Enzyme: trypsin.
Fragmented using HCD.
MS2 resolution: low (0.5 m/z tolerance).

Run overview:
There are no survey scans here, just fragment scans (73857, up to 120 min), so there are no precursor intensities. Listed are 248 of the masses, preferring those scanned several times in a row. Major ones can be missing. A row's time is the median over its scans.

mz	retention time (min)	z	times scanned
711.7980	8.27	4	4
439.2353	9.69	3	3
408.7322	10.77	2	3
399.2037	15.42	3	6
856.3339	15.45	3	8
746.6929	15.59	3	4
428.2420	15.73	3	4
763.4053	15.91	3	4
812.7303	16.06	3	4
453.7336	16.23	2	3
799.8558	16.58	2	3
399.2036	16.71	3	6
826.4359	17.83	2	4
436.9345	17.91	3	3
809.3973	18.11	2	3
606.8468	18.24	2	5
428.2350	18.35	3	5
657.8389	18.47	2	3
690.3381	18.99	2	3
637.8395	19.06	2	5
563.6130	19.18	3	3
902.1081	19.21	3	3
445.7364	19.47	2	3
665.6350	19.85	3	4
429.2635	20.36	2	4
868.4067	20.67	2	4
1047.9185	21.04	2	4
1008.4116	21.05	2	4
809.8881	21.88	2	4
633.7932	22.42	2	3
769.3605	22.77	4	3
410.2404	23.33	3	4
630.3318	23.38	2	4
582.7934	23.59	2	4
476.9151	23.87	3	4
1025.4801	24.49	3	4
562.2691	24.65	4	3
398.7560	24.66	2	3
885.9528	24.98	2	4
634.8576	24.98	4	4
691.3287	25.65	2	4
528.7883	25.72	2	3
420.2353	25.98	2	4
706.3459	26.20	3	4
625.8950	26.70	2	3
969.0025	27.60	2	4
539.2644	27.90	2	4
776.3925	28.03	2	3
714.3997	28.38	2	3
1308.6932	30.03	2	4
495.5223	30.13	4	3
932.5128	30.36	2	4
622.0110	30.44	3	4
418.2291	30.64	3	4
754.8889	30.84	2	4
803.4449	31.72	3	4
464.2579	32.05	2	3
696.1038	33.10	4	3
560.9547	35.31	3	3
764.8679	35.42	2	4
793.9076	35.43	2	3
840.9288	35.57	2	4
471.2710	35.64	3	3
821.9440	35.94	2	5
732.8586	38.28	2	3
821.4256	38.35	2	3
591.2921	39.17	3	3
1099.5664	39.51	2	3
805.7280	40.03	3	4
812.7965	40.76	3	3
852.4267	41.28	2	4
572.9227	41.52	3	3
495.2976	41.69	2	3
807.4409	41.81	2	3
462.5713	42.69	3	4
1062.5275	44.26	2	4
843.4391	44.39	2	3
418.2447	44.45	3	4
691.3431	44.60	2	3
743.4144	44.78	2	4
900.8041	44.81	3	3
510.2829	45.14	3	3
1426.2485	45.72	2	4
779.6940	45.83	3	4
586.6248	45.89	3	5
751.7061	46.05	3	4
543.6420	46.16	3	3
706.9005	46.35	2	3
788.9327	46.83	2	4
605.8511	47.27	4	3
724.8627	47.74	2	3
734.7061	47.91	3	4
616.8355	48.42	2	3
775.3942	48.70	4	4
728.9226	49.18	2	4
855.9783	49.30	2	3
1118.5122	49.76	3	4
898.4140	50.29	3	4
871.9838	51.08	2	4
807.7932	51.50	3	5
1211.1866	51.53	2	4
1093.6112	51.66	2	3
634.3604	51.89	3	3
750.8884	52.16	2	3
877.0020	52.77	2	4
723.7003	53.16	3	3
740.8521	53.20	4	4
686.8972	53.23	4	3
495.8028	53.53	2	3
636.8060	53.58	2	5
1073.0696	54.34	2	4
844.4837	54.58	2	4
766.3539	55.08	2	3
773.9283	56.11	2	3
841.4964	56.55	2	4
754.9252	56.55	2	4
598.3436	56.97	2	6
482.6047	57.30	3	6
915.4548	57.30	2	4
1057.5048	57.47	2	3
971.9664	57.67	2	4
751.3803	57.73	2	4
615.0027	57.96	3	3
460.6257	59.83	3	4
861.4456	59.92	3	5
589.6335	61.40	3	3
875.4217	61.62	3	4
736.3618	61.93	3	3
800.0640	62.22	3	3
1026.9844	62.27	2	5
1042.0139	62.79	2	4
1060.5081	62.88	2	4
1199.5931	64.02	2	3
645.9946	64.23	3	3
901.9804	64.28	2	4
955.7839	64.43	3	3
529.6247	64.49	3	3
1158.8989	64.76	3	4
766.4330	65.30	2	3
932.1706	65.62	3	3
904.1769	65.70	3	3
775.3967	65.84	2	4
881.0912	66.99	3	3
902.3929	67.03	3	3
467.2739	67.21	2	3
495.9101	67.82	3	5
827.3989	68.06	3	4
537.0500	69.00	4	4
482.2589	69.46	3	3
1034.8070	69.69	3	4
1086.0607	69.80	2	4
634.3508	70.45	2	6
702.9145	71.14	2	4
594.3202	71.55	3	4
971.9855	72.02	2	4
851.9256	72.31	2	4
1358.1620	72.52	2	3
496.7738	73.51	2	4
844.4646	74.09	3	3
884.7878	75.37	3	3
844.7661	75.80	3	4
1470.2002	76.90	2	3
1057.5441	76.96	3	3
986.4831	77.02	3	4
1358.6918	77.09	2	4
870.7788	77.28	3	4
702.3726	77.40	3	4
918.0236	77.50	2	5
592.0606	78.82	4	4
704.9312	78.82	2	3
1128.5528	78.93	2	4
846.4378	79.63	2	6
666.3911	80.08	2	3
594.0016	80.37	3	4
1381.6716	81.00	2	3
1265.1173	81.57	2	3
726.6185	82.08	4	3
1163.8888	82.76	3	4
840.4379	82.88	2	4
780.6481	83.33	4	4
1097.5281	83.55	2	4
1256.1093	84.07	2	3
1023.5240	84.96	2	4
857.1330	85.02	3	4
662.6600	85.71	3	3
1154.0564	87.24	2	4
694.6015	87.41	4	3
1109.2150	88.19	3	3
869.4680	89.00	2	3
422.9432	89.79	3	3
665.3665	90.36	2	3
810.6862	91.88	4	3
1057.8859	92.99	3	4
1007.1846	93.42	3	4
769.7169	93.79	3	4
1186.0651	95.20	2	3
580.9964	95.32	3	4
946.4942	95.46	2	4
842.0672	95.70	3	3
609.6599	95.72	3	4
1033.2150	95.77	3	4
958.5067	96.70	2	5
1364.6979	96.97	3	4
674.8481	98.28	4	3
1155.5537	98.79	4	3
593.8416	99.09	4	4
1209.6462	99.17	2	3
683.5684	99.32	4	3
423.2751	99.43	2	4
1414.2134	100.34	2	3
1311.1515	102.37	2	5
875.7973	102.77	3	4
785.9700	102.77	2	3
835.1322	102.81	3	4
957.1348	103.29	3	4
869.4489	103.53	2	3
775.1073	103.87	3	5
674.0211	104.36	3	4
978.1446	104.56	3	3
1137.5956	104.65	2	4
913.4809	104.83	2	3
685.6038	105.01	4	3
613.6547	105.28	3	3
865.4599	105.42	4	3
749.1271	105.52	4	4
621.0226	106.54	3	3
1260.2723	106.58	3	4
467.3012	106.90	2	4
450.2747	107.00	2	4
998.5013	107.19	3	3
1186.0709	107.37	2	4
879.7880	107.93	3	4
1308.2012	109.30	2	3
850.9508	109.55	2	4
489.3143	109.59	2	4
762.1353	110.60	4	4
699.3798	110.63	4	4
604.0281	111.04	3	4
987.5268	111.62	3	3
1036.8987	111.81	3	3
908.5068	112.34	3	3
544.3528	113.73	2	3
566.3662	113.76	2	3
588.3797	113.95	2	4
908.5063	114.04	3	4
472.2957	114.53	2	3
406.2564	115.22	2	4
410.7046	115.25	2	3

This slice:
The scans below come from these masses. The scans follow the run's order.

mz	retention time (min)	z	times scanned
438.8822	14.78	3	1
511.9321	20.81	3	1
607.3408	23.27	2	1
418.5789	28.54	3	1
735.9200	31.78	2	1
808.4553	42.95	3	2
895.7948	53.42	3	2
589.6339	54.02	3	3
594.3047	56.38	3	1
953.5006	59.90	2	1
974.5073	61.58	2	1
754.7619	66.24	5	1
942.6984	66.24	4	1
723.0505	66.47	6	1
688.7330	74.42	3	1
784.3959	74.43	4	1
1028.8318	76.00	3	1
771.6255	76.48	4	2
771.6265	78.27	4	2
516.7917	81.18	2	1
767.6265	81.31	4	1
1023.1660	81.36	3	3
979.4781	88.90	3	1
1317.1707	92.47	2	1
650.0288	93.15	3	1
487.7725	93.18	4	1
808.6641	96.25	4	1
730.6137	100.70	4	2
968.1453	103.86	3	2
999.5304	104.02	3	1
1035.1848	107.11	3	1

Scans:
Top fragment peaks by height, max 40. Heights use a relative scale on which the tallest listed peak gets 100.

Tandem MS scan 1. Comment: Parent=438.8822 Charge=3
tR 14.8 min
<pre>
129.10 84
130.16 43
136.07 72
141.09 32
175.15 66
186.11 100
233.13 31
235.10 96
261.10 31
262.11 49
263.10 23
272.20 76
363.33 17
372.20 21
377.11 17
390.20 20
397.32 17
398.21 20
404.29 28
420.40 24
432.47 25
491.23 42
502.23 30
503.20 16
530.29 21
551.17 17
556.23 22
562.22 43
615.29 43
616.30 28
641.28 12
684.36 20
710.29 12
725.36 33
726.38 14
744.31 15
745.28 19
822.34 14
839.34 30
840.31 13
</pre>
Ions assigned: y2 at 262.11; y3 at 390.20; y4 at 491.23; y5 at 562.22; y6 at 725.36; y6²⁺ at 363.33; y7 at 839.34; y7²⁺ at 420.40; y9²⁺ at 551.17; b6²⁺ at 377.11; y1-H2O at 129.10; y3-H2O at 372.20; y7-NH3 at 822.34; a2 at 186.11; immonium Y at 136.07; y6 M+1 at 726.38; y7 M+1 at 840.31
Best match: NVDFNYATKDK
How sure: 0.99
Alternative assignments: none

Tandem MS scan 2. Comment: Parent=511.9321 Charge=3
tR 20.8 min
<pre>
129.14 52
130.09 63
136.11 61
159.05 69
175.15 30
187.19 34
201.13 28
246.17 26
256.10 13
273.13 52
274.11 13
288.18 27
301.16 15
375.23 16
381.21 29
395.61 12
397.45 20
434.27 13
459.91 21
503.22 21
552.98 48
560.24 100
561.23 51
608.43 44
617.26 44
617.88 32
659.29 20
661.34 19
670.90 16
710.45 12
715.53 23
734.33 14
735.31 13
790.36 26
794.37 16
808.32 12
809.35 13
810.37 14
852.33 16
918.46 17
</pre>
Ions assigned: y3 at 434.27; y5 at 661.34; y6 at 790.36; y6²⁺ at 395.61; y7 at 918.46; y7²⁺ at 459.91; y9²⁺ at 552.98; y10²⁺ at 617.26; y11²⁺ at 710.45; b2 at 301.16; y1-H2O at 129.14; a2 at 273.13; immonium W at 159.05
Best match: NWESVKEQVMRK
How sure: 0.99
Alternative assignments: none

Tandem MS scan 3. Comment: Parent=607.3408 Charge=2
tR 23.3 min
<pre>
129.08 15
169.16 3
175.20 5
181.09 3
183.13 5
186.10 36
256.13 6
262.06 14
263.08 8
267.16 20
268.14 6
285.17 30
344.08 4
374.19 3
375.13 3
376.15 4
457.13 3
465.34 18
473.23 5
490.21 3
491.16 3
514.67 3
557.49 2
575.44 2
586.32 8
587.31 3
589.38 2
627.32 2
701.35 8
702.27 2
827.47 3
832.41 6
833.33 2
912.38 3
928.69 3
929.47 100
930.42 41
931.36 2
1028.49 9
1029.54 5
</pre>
Ions assigned: y1 at 175.20; y3 at 375.13; y6 at 701.35; y7 at 832.41; y8 at 929.47; y8²⁺ at 465.34; y9 at 1028.49; y9²⁺ at 514.67; b2 at 186.10; b3 at 285.17; b6 at 627.32; y4-NH3 at 457.13; y8-NH3 at 912.38; b2-NH3 at 169.16; b3-H2O at 267.16; y6 M+1 at 702.27; y7 M+1 at 833.33; y8 M+1 at 930.42; y9 M+1 at 1029.54
Best match: GKVPMNIVAQ[+0.9840]R
How sure: 0.50
Alternative assignments: GKVPMN[+0.9840]IVAQR, probability 0.35
Same sequence; the site is what is uncertain.

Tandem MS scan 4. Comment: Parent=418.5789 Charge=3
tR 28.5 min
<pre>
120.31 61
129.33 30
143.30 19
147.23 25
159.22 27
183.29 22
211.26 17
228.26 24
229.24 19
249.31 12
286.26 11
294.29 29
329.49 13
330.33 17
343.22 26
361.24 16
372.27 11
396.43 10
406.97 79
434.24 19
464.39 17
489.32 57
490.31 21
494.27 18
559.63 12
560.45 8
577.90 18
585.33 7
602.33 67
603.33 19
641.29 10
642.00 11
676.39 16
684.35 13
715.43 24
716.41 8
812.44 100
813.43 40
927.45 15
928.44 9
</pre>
Ions assigned: y1 at 147.23; y4 at 489.32; y5 at 602.33; y6 at 715.43; y7 at 812.44; y7²⁺ at 406.97; y8 at 927.45; y8²⁺ at 464.39; y11²⁺ at 577.90; y5-NH3 at 585.33; y4 M+1 at 490.31; y5 M+1 at 603.33; y6 M+1 at 716.41; y7 M+1 at 813.43; y8 M+1 at 928.44
Best match: VGGIDPLIGREK
How sure: 0.99
Alternative assignments: none

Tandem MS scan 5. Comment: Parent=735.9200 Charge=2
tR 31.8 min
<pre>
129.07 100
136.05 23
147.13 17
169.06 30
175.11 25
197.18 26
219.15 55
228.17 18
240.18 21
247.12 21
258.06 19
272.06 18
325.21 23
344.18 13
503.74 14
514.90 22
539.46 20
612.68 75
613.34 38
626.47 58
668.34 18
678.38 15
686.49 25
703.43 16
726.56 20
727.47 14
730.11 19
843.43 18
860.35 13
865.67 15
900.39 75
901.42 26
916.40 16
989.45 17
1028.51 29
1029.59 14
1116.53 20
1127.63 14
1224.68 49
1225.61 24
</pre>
Ions assigned: y8 at 900.39; y9 at 1028.51; y9²⁺ at 514.90; y10 at 1127.63; y11 at 1224.68; y11²⁺ at 612.68; y12²⁺ at 686.49; b2 at 247.12; b3 at 344.18; b6 at 668.34; y2 or a2 at 219.15; y8 M+1 at 901.42; y9 M+1 at 1029.59; y11 M+1 at 1225.61
Best match: VFPVKPLRESVAE
How sure: 0.99
Alternative assignments: none

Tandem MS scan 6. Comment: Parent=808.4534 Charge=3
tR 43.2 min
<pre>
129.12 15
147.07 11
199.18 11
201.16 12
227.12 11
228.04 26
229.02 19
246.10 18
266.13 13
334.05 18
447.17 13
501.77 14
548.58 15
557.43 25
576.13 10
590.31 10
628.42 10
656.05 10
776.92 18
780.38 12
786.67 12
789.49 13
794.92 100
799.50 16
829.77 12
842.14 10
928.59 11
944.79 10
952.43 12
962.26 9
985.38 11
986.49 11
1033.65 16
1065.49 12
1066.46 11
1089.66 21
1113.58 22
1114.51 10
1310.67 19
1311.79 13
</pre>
Ions assigned: y2 at 246.10; y9 at 986.49; y13 at 1310.67; y13²⁺ at 656.05; y15²⁺ at 776.92; b2 at 266.13; b5 at 590.31; b10 at 1113.58; b10²⁺ at 557.43; b18²⁺ at 962.26; b21²⁺ at 1089.66; y2-H2O at 228.04; b10 M+1 at 1114.51; y13 M+1 at 1311.79
Best match: HQKPVPALNQPGGIVEKEAAIQV
How sure: 0.90
Alternative assignments: none

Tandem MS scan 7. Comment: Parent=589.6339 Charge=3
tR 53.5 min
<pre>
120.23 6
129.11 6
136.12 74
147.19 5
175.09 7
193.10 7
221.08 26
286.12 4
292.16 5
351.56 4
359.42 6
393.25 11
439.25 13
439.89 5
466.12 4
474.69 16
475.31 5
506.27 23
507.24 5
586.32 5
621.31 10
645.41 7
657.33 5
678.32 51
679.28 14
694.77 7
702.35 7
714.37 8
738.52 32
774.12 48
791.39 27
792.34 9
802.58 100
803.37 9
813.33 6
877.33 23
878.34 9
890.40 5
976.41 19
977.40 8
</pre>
Ions assigned: y1 at 175.09; y3 at 393.25; y4 at 506.27; y5 at 621.31; y6 at 678.32; y7 at 791.39; y8 at 890.40; y11²⁺ at 645.41; y12²⁺ at 694.77; y13²⁺ at 738.52; y14²⁺ at 774.12; y15²⁺ at 802.58; b2 at 221.08; b3 at 292.16; b8 at 877.33; b8²⁺ at 439.25; b9 at 976.41; a2 at 193.10; immonium Y at 136.12; y4 M+1 at 507.24; y6 M+1 at 679.28; y7 M+1 at 792.34; b8 M+1 at 878.34; b9 M+1 at 977.40
Best match: YGASVRQDVLGDLMSR
How sure: 0.99
Alternative assignments: none

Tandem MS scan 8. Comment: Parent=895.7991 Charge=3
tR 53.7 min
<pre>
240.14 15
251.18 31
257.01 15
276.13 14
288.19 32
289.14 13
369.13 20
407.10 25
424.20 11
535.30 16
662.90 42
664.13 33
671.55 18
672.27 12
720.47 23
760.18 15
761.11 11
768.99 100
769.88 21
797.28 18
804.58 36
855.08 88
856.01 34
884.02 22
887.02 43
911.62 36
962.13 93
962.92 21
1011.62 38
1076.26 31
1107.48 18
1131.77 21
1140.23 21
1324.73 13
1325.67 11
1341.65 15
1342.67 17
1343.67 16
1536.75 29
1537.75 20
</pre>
Ions assigned: y12 at 1324.73; y12²⁺ at 662.90; y13²⁺ at 720.47; y14 at 1536.75; y14²⁺ at 768.99; y15²⁺ at 804.58; y16²⁺ at 855.08; y17²⁺ at 911.62; y18²⁺ at 962.13; y19²⁺ at 1011.62; y20²⁺ at 1076.26; y21²⁺ at 1140.23; b3 at 407.10; b4 at 535.30; b12-H2O²⁺ at 672.27; a2 at 251.18; y12 M+1 at 1325.67; y14 M+1 at 1537.75
Best match: MFQQEVTITAPN[+0.9840]GLHTRPAAQFVK
How sure: 0.90
Alternative assignments: none

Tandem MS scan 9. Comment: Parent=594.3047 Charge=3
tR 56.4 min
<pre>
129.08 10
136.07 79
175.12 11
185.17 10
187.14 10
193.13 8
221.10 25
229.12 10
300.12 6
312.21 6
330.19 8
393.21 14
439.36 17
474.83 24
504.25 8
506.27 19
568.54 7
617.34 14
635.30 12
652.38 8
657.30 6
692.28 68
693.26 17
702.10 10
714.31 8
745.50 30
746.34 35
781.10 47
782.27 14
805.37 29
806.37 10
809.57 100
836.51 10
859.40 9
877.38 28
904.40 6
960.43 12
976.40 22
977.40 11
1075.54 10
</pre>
Ions assigned: none made
Best match: none found

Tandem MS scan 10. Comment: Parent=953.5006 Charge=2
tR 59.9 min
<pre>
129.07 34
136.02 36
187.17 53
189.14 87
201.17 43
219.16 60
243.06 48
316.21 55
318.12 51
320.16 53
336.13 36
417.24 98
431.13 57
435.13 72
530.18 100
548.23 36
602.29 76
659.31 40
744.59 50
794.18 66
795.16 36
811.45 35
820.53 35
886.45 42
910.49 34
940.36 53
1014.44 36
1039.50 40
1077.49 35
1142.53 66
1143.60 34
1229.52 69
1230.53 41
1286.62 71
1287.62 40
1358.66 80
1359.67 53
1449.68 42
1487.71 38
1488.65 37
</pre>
Ions assigned: y2 at 219.16; y3 at 320.16; y10 at 886.45; y11 at 1014.44; y13 at 1142.53; y14 at 1229.52; y15 at 1358.66; b2 at 187.17; b4 at 435.13; b5 at 548.23; b11 at 1077.49; b16 at 1487.71; b16²⁺ at 744.59; b3-H2O at 316.21; b4-H2O at 417.24; b5-H2O at 530.18; y13 M+1 at 1143.60; y14 M+1 at 1230.53; y15 M+1 at 1359.67; b16 M+1 at 1488.65
Best match: VSFTIESGAKGPAAGNVTSL
How sure: 0.99
Alternative assignments: none

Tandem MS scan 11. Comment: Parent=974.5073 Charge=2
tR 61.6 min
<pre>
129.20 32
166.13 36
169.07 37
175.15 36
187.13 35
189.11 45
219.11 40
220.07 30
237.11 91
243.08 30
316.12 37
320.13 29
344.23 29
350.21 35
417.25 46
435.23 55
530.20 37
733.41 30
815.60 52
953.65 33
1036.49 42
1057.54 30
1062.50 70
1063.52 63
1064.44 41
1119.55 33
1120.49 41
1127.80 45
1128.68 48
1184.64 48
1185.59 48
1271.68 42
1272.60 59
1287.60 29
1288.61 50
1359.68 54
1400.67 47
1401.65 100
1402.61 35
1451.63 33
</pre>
Ions assigned: none made
Best match: unassigned

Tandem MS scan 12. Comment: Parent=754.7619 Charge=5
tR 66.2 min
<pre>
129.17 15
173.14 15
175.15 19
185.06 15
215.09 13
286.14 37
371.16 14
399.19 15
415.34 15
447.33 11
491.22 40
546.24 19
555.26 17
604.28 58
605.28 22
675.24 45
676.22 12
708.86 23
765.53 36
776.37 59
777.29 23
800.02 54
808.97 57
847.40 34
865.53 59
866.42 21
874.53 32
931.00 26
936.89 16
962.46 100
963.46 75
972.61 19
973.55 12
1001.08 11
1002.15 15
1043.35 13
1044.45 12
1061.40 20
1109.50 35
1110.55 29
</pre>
Ions assigned: y1 at 175.15; y4 at 491.22; y5 at 604.28; y6 at 675.24; y7 at 776.37; y8 at 847.40; y19²⁺ at 962.46; b13²⁺ at 708.86; b14²⁺ at 765.53; b15²⁺ at 808.97; b16²⁺ at 874.53; b18²⁺ at 972.61; b19²⁺ at 1001.08; b27³⁺ at 936.89; y20-H2O²⁺ at 1002.15; b2-H2O at 185.06; y5 M+1 at 605.28; y6 M+1 at 676.22; y7 M+1 at 777.29
Best match: TTESQTHREMASGLSMPVGFKN[+0.9840]GTDGSLATAINAMR selected as M+2
How sure: 0.90
Alternative assignments: none

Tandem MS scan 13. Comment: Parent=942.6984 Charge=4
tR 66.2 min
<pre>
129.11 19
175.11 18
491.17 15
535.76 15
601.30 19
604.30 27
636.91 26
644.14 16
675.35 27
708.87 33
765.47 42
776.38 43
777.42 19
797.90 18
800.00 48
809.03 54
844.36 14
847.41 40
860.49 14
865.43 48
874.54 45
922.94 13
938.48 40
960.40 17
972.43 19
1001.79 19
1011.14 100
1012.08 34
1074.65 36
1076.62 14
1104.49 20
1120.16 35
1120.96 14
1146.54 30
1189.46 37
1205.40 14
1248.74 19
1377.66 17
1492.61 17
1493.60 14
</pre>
Ions assigned: y1 at 175.11; y4 at 491.17; y5 at 604.30; y6 at 675.35; y7 at 776.38; y8 at 847.41; y9 at 960.40; y11 at 1104.49; y14 at 1377.66; y15 at 1492.61; y20²⁺ at 1011.14; y21²⁺ at 1076.62; y22²⁺ at 1120.16; y24²⁺ at 1205.40; y25²⁺ at 1248.74; y33³⁺ at 1146.54; y34³⁺ at 1189.46; b9²⁺ at 535.76; b10²⁺ at 601.30; b11²⁺ at 636.91; b13²⁺ at 708.87; b14²⁺ at 765.47; b15²⁺ at 809.03; b16²⁺ at 874.54; b17²⁺ at 922.94; b18²⁺ at 972.43; b20²⁺ at 1074.65; b22³⁺ or y24-H2O³⁺ at 797.90; precursor-H2O⁴⁺ at 938.48; y7 M+1 at 777.42; y15 M+1 at 1493.60
Best match: TTESQTHREMASGLSMPVGFKN[+0.9840]GTDGSLATAINAMR
How sure: 0.95
Alternative assignments: none

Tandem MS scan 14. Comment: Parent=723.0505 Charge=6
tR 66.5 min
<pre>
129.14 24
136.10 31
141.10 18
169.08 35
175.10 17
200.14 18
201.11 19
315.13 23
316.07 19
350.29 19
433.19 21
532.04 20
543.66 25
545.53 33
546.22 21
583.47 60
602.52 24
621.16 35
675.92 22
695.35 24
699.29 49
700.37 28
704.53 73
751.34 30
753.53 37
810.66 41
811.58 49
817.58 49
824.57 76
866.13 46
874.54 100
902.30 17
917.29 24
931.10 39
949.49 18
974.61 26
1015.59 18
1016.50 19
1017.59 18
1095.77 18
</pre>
Ions assigned: y1 at 175.10; y5 at 602.52; y6 at 699.29; y6²⁺ at 350.29; y8 at 949.49; y14²⁺ at 810.66; y17²⁺ at 974.61; y19²⁺ at 1095.77; y22³⁺ at 824.57; b4 at 545.53; b9²⁺ at 546.22; b11²⁺ at 675.92; b14²⁺ at 817.58; b15²⁺ at 874.54; b16²⁺ at 931.10; b12²⁺ or y12²⁺ at 704.53; immonium Y at 136.10; y6 M+1 at 700.37
Best match: QRLFLTHGHLFGPENLPALNQNDVLVYGHTHLPVAEQR selected as M+2
How sure: 0.85
Alternative assignments: none

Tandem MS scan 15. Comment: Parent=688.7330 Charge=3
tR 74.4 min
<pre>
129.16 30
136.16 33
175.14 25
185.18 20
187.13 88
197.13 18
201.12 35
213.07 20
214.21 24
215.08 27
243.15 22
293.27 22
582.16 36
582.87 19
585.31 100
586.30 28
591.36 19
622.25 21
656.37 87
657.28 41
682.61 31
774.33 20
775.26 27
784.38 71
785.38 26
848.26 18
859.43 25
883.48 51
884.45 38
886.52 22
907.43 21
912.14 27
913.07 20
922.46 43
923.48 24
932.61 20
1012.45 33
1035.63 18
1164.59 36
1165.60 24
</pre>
Ions assigned: y1 at 175.14; y5 at 585.31; y5²⁺ at 293.27; y6 at 656.37; y7 at 784.38; y8 at 883.48; y9 at 1012.45; y16²⁺ at 912.14; b10²⁺ at 591.36; b8-NH3 at 922.46; precursor-H2O³⁺ at 682.61; y5 M+1 at 586.30; y6 M+1 at 657.28; y7 M+1 at 785.38; b8-NH3 M+1 at 923.48
Best match: QLEERLGLIEVQAPILSR
How sure: 0.90
Alternative assignments: none

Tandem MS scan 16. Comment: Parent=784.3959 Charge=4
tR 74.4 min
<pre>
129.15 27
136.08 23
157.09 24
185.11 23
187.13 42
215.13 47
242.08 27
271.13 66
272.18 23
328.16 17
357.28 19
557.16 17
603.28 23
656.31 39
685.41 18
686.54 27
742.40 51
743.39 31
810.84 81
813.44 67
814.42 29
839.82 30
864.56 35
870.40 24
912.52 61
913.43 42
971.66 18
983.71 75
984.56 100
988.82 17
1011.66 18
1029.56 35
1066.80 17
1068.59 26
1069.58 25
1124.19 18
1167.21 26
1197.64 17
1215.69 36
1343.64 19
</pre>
Ions assigned: none made
Best match: unassigned

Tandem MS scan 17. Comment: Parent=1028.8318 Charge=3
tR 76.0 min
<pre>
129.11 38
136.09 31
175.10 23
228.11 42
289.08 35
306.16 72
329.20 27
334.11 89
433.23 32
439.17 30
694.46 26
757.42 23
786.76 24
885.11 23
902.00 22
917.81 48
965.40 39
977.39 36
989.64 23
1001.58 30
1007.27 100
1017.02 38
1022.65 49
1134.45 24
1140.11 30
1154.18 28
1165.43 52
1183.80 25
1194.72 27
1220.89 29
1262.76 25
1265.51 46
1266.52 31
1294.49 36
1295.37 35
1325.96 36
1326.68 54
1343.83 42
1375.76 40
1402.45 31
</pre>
Ions assigned: y1 at 175.10; y11 at 1265.51; y12 at 1402.45; y17²⁺ at 965.40; y23²⁺ at 1325.96; y24²⁺ at 1375.76; y24³⁺ at 917.81; b2 at 334.11; b3 at 433.23; y20-H2O³⁺ at 757.42; a2 at 306.16; precursor-H2O³⁺ at 1022.65; y11 M+1 at 1266.52
Best match: WFVFDTETKDLVTVHTDGNEQLSVM[+15.9949]R selected as M+1
How sure: 0.85
Alternative assignments: none

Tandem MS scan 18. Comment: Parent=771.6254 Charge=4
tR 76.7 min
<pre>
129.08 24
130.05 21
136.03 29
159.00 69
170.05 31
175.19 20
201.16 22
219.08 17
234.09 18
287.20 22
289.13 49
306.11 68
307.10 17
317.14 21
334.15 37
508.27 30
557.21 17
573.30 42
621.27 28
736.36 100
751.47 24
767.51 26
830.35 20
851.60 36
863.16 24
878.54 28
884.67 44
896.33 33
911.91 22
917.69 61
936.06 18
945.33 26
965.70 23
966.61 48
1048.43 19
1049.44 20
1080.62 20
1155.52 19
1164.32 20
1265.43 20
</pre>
Ions assigned: y1 at 175.19; y4 at 508.27; y5 at 621.27; y7 at 878.54; y9 at 1049.44; y10 at 1164.32; y11 at 1265.43; y13²⁺ at 751.47; y15²⁺ at 851.60; y17²⁺ at 965.70; y23³⁺ at 884.67; y24³⁺ at 917.69; y25³⁺ at 966.61; b2 at 334.15; b19³⁺ at 736.36; a2 at 306.11; precursor-H2O⁴⁺ at 767.51; immonium W at 159.00
Best match: WFVFDTETKDLVTVHTDGNEQLSVM[+15.9949]R
How sure: 0.99
Alternative assignments: none

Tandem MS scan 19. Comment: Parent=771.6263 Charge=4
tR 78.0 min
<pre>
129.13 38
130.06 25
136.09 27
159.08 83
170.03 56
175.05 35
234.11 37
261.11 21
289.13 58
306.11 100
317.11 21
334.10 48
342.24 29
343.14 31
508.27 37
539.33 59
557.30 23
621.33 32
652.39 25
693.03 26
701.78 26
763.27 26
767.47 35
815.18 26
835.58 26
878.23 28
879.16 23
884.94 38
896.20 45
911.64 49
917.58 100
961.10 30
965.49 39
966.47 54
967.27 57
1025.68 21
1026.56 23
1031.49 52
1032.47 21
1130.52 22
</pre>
Same precursor as scan 18. Recurring here: that scan's b2, y1, y4, y5, y17²⁺, y24³⁺ and y25³⁺.
Ions assigned: y1 at 175.05; y4 at 508.27; y5 at 621.33; y12²⁺ at 701.78; y17²⁺ at 965.49; y22³⁺ at 835.58; y24³⁺ at 917.58; y25³⁺ at 966.47; b2 at 334.10; y9-H2O at 1031.49; b2-NH3 at 317.11; a2 at 306.11; immonium W at 159.08
Best match: WFVFDTETKDLVTVHTDGNEQLSVM[+15.9949]R
How sure: 0.90
Alternative assignments: none

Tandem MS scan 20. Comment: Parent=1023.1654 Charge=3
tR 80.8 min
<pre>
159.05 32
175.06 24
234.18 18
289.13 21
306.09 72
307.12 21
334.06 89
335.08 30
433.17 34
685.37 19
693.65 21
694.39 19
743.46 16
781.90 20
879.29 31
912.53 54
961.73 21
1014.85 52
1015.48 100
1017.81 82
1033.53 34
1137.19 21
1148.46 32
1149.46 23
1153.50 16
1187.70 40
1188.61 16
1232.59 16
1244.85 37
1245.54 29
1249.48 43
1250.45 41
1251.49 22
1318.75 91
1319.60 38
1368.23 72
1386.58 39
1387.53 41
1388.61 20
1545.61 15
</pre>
Compared with scan 18, the neutral mass is about 16.00 Da lighter. Recurring here: that scan's b2 and y1. Moved by the same mass, divided by the ion's charge: scan 18's y9 to 1033.53, y10 to 1148.46, y11 to 1249.48, y13²⁺ to 743.46, y23³⁺ to 879.29.
Ions assigned: y1 at 175.06; y2 at 306.09; y9 at 1033.53; y10 at 1148.46; y11 at 1249.48; y12 at 1386.58; y12²⁺ at 693.65; y13²⁺ at 743.46; y22²⁺ at 1244.85; y23³⁺ at 879.29; b2 at 334.06; b3 at 433.17; y2-NH3 at 289.13; y9-H2O at 1015.48; immonium W at 159.05; y10 M+1 at 1149.46; y11 M+1 at 1250.45; y12 M+1 at 1387.53
Best match: WFVFDTETKDLVTVHTDGNEQLSVMR
How sure: 0.90
Alternative assignments: none

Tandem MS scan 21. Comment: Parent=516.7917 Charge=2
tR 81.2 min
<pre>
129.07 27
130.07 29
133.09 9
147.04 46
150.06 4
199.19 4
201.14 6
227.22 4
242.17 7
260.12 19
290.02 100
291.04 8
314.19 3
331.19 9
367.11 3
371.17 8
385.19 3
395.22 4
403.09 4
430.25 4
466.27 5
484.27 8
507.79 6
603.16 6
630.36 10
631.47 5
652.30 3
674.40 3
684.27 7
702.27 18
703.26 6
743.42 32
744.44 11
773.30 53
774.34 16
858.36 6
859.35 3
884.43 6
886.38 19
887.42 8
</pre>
Ions assigned: y2 at 260.12; y3 at 331.19; y4 at 430.25; y6 at 630.36; y7 at 743.42; b2 at 290.02; b3 at 403.09; b5 at 603.16; b6 at 702.27; b7 at 773.30; b8 at 886.38; y1-H2O at 129.07; y1-NH3 at 130.07; y2-H2O at 242.17; y3-NH3 at 314.19; b3-H2O at 385.19; b6-H2O at 684.27; y1 or a1 at 147.04; precursor-H2O²⁺ at 507.79; y6 M+1 at 631.47; b6 M+1 at 703.26; y7 M+1 at 744.44; b7 M+1 at 774.34; b8 M+1 at 887.42
Best match: [+43.0058]-MDIISVALK
How sure: 0.85
Alternative assignments: none

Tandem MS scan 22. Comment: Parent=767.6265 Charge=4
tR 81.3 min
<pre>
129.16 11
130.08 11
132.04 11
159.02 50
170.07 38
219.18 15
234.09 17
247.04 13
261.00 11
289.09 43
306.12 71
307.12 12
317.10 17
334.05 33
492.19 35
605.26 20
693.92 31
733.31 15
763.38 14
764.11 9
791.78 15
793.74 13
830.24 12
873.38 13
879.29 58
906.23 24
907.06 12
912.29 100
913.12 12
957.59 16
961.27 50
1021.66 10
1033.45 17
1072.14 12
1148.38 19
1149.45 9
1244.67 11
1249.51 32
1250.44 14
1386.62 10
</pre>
The same neutral mass as scan 20, in a different charge state and at about the same time. Shared peaks include scan 20's y2, y9, y10, y11, y12, y12²⁺, y22²⁺ and y23³⁺.
Ions assigned: y2 at 306.12; y4 at 492.19; y4²⁺ at 247.04; y5 at 605.26; y6 at 733.31; y9 at 1033.45; y10 at 1148.38; y11 at 1249.51; y12 at 1386.62; y12²⁺ at 693.92; y14²⁺ at 793.74; y17²⁺ at 957.59; y18²⁺ at 1021.66; y19²⁺ at 1072.14; y22²⁺ at 1244.67; y22³⁺ at 830.24; y23³⁺ at 879.29; y24³⁺ at 912.29; y25³⁺ at 961.27; b2 at 334.05; y2-NH3 at 289.09; b2-NH3 at 317.10; b13²⁺ or y21³⁺ at 791.78; precursor-H2O⁴⁺ at 763.38; immonium W at 159.02; y10 M+1 at 1149.45; y11 M+1 at 1250.44
Best match: WFVFDTETKDLVTVHTDGNEQLSVMR
How sure: 0.99
Alternative assignments: none

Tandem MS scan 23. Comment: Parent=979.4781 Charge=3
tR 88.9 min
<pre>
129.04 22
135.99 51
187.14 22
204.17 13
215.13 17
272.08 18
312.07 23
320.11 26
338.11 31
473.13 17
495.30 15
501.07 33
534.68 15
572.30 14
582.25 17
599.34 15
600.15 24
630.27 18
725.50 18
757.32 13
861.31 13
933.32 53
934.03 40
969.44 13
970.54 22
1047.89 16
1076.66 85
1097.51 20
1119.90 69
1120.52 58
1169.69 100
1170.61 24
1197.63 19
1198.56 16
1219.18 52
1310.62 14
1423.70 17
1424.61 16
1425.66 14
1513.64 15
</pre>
Ions assigned: y2 at 312.07; y7 at 861.31; y12²⁺ at 757.32; y15²⁺ at 934.03; y17²⁺ at 1047.89; y18²⁺ at 1076.66; b2 at 272.08; b9 at 969.44; b10²⁺ at 534.68; b11 at 1197.63; b11²⁺ at 599.34; b12 at 1310.62; b13 at 1423.70; y4-H2O at 572.30; y9-NH3 at 1120.52; immonium Y at 135.99; b11 M+1 at 1198.56; b13 M+1 at 1424.61
Best match: DRPMAVNGQVEILPM[+15.9949]MYLALSYDHR selected as M+1
How sure: 0.45
Alternative assignments: DRPMAVNGQVEILPMM[+15.9949]YLALSYDHR selected as M+1, probability 0.40
Same sequence; the site is what is uncertain.

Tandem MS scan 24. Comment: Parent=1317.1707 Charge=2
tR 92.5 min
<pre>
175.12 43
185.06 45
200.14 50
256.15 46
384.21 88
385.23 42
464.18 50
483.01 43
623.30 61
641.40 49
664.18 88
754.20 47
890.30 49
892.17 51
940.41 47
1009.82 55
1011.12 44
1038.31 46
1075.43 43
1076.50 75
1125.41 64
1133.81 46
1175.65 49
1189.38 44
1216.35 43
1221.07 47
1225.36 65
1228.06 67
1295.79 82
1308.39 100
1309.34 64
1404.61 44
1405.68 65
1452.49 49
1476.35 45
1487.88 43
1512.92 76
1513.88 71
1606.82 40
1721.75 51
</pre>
Ions assigned: y4 at 464.18; y6 at 664.18; y8 at 890.30; y10 at 1075.43; y13 at 1404.61; y15 at 1606.82; y16 at 1721.75; y18²⁺ at 940.41; y22²⁺ at 1125.41; y23²⁺ at 1189.38; y24²⁺ at 1225.36; b2 at 185.06; b3 at 256.15; b4 at 384.21; b5 at 483.01; b7 at 641.40; b8 at 754.20; b7-H2O at 623.30; precursor-H2O²⁺ at 1308.39
Best match: AIAQVGTISAN[+0.9840]SDETVGKLIAEAMDK
How sure: 0.90
Alternative assignments: none

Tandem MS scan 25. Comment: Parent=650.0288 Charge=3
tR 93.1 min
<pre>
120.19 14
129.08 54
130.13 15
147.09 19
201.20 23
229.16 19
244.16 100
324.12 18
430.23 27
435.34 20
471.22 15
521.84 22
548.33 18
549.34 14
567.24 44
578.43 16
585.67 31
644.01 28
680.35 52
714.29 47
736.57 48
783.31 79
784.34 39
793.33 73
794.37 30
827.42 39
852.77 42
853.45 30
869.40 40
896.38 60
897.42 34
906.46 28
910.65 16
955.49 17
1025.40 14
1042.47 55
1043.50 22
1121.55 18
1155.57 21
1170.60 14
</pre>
Ions assigned: y1 at 147.09; y2 at 244.16; y4 at 430.23; y6 at 714.29; y7 at 827.42; y8 at 955.49; y9 at 1042.47; y9²⁺ at 521.84; y10 at 1155.57; y10²⁺ at 578.43; y16²⁺ at 910.65; b6 at 680.35; b7 at 793.33; b8 at 906.46; b10 at 1121.55; b15²⁺ at 852.77; y1-H2O at 129.08; y5 or b5 at 567.24; precursor-H2O³⁺ at 644.01; immonium F at 120.19; b7 M+1 at 794.37; y9 M+1 at 1043.50
Best match: KGFFSLLLSQLFHGEPK
How sure: 0.99
Alternative assignments: none

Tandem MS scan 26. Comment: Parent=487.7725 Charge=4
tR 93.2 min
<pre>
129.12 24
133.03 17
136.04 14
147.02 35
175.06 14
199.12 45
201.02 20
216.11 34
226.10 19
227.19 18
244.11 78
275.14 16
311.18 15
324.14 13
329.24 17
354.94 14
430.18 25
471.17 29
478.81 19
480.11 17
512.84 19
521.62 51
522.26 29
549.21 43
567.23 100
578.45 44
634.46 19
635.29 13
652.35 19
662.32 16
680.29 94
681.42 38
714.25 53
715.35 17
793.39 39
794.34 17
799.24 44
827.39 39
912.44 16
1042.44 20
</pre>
Same neutral mass as scan 25, at another charge and at about the same time. Shared peaks include scan 25's y1, y2, y4, y6, y7, y9, y9²⁺ and y10²⁺.
Ions assigned: y1 at 147.02; y2 at 244.11; y4 at 430.18; y4²⁺ at 216.11; y6 at 714.25; y7 at 827.39; y9 at 1042.44; y9²⁺ at 521.62; y10²⁺ at 578.45; b4 at 480.11; b6 at 680.29; b7 at 793.39; y1-H2O at 129.12; y2-H2O at 226.10; y9-H2O²⁺ at 512.84; b6-H2O at 662.32; a6 at 652.35; b5-H2O or y5-H2O at 549.21; y5 or b5 at 567.23; b6 M+1 at 681.42; y6 M+1 at 715.35; b7 M+1 at 794.34
Best match: KGFFSLLLSQLFHGEPK
How sure: 0.99
Alternative assignments: none

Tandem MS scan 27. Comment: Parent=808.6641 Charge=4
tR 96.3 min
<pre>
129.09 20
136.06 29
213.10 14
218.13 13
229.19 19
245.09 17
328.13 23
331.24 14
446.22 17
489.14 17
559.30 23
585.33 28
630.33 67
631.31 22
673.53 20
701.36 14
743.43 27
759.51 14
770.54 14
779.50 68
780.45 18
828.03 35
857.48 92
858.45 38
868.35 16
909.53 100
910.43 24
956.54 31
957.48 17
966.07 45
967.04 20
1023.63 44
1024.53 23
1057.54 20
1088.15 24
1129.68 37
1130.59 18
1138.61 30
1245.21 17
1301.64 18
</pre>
Ions assigned: y2 at 218.13; y3 at 331.24; y4 at 446.22; y5 at 559.30; y6 at 630.33; y7 at 743.43; y8 at 857.48; y9 at 956.54; y10 at 1057.54; y12 at 1301.64; b5 at 585.33; b11²⁺ at 673.53; b13²⁺ at 779.50; b14²⁺ at 828.03; b15²⁺ at 909.53; b16²⁺ at 966.07; b17²⁺ at 1023.63; b18²⁺ at 1088.15; b19²⁺ at 1138.61; b19³⁺ at 759.51; b21²⁺ at 1245.21; b22³⁺ at 868.35; y1-H2O at 129.09; b19-H2O²⁺ at 1129.68; immonium Y at 136.06; y6 M+1 at 631.31; y8 M+1 at 858.45; y9 M+1 at 957.48
Best match: KLDDLPKDYQEPDPYLDETVNIALDLAK
How sure: 0.99
Alternative assignments: none

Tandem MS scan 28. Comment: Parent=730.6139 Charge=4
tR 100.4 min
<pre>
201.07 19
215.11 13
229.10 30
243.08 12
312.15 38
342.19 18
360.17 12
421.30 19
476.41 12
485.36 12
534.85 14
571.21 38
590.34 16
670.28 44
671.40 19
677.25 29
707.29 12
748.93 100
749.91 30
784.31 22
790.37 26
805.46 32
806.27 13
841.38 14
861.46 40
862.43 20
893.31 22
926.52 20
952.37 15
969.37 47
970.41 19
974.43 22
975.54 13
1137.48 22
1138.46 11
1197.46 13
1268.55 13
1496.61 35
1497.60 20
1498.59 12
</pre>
Ions assigned: y2 at 312.15; y5 at 677.25; y6 at 790.37; y7 at 861.46; y8 at 974.43; y9 at 1137.48; y10 at 1268.55; y12 at 1496.61; y12²⁺ at 748.93; y13²⁺ at 805.46; y15²⁺ at 926.52; b5 at 571.21; b6 at 670.28; b7 at 784.31; b8 at 841.38; b8²⁺ at 421.30; b9 at 969.37; b9²⁺ at 485.36; b10²⁺ at 534.85; b11 at 1197.46; b9-NH3 at 952.37; y4 or b11-H2O²⁺ at 590.34; b6 M+1 at 671.40; y7 M+1 at 862.43; b9 M+1 at 970.41; y8 M+1 at 975.54; y9 M+1 at 1138.46; y12 M+1 at 1497.60
Best match: DRPMAVNGQVEILPMMYLALSYDHR
How sure: 0.98
Alternative assignments: none

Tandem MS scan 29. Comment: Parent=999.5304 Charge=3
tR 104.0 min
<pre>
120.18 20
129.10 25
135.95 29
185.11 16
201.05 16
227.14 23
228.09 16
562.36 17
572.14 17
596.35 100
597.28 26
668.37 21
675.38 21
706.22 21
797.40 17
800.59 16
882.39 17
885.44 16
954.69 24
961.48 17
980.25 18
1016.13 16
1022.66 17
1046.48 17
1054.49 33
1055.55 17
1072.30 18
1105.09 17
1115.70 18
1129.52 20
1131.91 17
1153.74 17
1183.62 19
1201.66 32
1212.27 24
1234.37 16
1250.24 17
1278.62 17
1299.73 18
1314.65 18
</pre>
Ions assigned: y6 at 596.35; y10 at 1054.49; y11 at 1201.66; y12 at 1314.65; y24²⁺ at 1234.37; b14²⁺ at 706.22; b20²⁺ at 1022.66; y11-H2O at 1183.62; b16-H2O²⁺ at 797.40; immonium Y at 135.95; y6 M+1 at 597.28; y10 M+1 at 1055.55
Best match: YHASAAVEIGNVAQVTALFTDELPPAALK
How sure: 0.90
Alternative assignments: none

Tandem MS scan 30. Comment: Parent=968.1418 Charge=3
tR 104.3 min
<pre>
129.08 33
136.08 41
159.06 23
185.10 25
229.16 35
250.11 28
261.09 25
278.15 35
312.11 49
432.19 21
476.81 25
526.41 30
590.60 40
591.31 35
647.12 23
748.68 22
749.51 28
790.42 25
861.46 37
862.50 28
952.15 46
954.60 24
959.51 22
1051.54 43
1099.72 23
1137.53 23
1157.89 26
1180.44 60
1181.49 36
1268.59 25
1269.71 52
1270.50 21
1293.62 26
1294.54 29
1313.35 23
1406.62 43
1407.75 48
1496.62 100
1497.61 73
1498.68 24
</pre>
Relative to scan 28, the neutral mass is about 17.02 Da lighter. Shared peaks include that scan's y2, y6, y7, y9, y10, y12 and y12²⁺. Moved by the same mass, divided by the ion's charge: scan 28's b9 to 952.15, b9²⁺ to 476.81, b10²⁺ to 526.41, b11 to 1180.44.
Ions assigned: y2 at 312.11; y6 at 790.42; y7 at 861.46; y9 at 1137.53; y10 at 1268.59; y12 at 1496.62; y12²⁺ at 748.68; b3²⁺ at 185.10; b9 at 952.15; b9²⁺ at 476.81; b10 at 1051.54; b10²⁺ at 526.41; b11 at 1180.44; b12 at 1293.62; b12²⁺ at 647.12; b13 at 1406.62; b11²⁺ or y4 at 590.60; y20-H2O²⁺ or y20-NH3²⁺ at 1157.89; immonium Y at 136.08; b11 M+1 at 1181.49; y12 M+1 at 1497.61
Best match: DRPMAVN[-17.0265]GQVEILPMMYLALSYDHR
How sure: 0.65
Alternative assignments: none

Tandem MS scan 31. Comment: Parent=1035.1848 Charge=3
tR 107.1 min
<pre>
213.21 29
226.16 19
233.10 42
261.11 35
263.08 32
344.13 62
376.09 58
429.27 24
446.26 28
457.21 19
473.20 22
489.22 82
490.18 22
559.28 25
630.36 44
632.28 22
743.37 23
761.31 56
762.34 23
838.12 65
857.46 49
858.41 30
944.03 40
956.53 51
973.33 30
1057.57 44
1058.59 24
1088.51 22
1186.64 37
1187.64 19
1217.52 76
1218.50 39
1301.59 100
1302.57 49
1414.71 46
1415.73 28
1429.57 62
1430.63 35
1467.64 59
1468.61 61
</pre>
Relative to scan 27, the neutral mass is about 128.09 Da lighter. Recurring here: that scan's y4, y5, y6, y7, y8, y9, y10 and y12. Moved by the same mass: that scan's b5 to 457.21 (b4 here).
Ions assigned: y4 at 446.26; y5 at 559.28; y6 at 630.36; y7 at 743.37; y8 at 857.46; y9 at 956.53; y10 at 1057.57; y11 at 1186.64; y12 at 1301.59; y13 at 1414.71; y15²⁺ at 838.12; y17²⁺ at 944.03; b3 at 344.13; b4 at 457.21; b9 at 1088.51; b10 at 1217.52; b12 at 1429.57; y8 M+1 at 858.41; y10 M+1 at 1058.59; y11 M+1 at 1187.64; b10 M+1 at 1218.50; y12 M+1 at 1302.57; y13 M+1 at 1415.73; b12 M+1 at 1430.63
Best match: LDDLPKDYQEPDPYLDETVNIALDLAK
How sure: 0.99
Alternative assignments: none

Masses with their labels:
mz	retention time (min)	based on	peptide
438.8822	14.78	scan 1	NVDFNYATKDK
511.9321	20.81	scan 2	NWESVKEQVMRK
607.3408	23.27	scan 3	GKVPMNIVAQ[+0.9840]R (site uncertain)
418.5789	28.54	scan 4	VGGIDPLIGREK
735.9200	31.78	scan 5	VFPVKPLRESVAE
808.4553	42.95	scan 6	HQKPVPALNQPGGIVEKEAAIQV
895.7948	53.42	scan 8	MFQQEVTITAPN[+0.9840]GLHTRPAAQFVK
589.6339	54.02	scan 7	YGASVRQDVLGDLMSR
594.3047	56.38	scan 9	unlabelled
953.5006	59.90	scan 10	VSFTIESGAKGPAAGNVTSL
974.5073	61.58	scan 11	unlabelled
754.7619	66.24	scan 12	TTESQTHREMASGLSMPVGFKN[+0.9840]GTDGSLATAINAMR selected as M+2
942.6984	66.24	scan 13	TTESQTHREMASGLSMPVGFKN[+0.9840]GTDGSLATAINAMR
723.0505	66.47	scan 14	QRLFLTHGHLFGPENLPALNQNDVLVYGHTHLPVAEQR selected as M+2
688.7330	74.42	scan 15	QLEERLGLIEVQAPILSR
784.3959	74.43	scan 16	unlabelled
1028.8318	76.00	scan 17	WFVFDTETKDLVTVHTDGNEQLSVM[+15.9949]R selected as M+1
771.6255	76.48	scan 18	WFVFDTETKDLVTVHTDGNEQLSVM[+15.9949]R
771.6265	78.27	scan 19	WFVFDTETKDLVTVHTDGNEQLSVM[+15.9949]R
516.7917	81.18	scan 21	[+43.0058]-MDIISVALK
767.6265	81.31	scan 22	WFVFDTETKDLVTVHTDGNEQLSVMR
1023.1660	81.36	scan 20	WFVFDTETKDLVTVHTDGNEQLSVMR
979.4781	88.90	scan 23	DRPMAVNGQVEILPM[+15.9949]MYLALSYDHR selected as M+1 (site uncertain)
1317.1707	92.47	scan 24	AIAQVGTISAN[+0.9840]SDETVGKLIAEAMDK
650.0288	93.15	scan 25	KGFFSLLLSQLFHGEPK
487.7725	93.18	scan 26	KGFFSLLLSQLFHGEPK
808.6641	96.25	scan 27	KLDDLPKDYQEPDPYLDETVNIALDLAK
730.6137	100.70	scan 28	DRPMAVNGQVEILPMMYLALSYDHR
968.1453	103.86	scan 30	DRPMAVN[-17.0265]GQVEILPMMYLALSYDHR (uncertain)
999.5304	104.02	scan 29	YHASAAVEIGNVAQVTALFTDELPPAALK
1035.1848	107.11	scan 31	LDDLPKDYQEPDPYLDETVNIALDLAK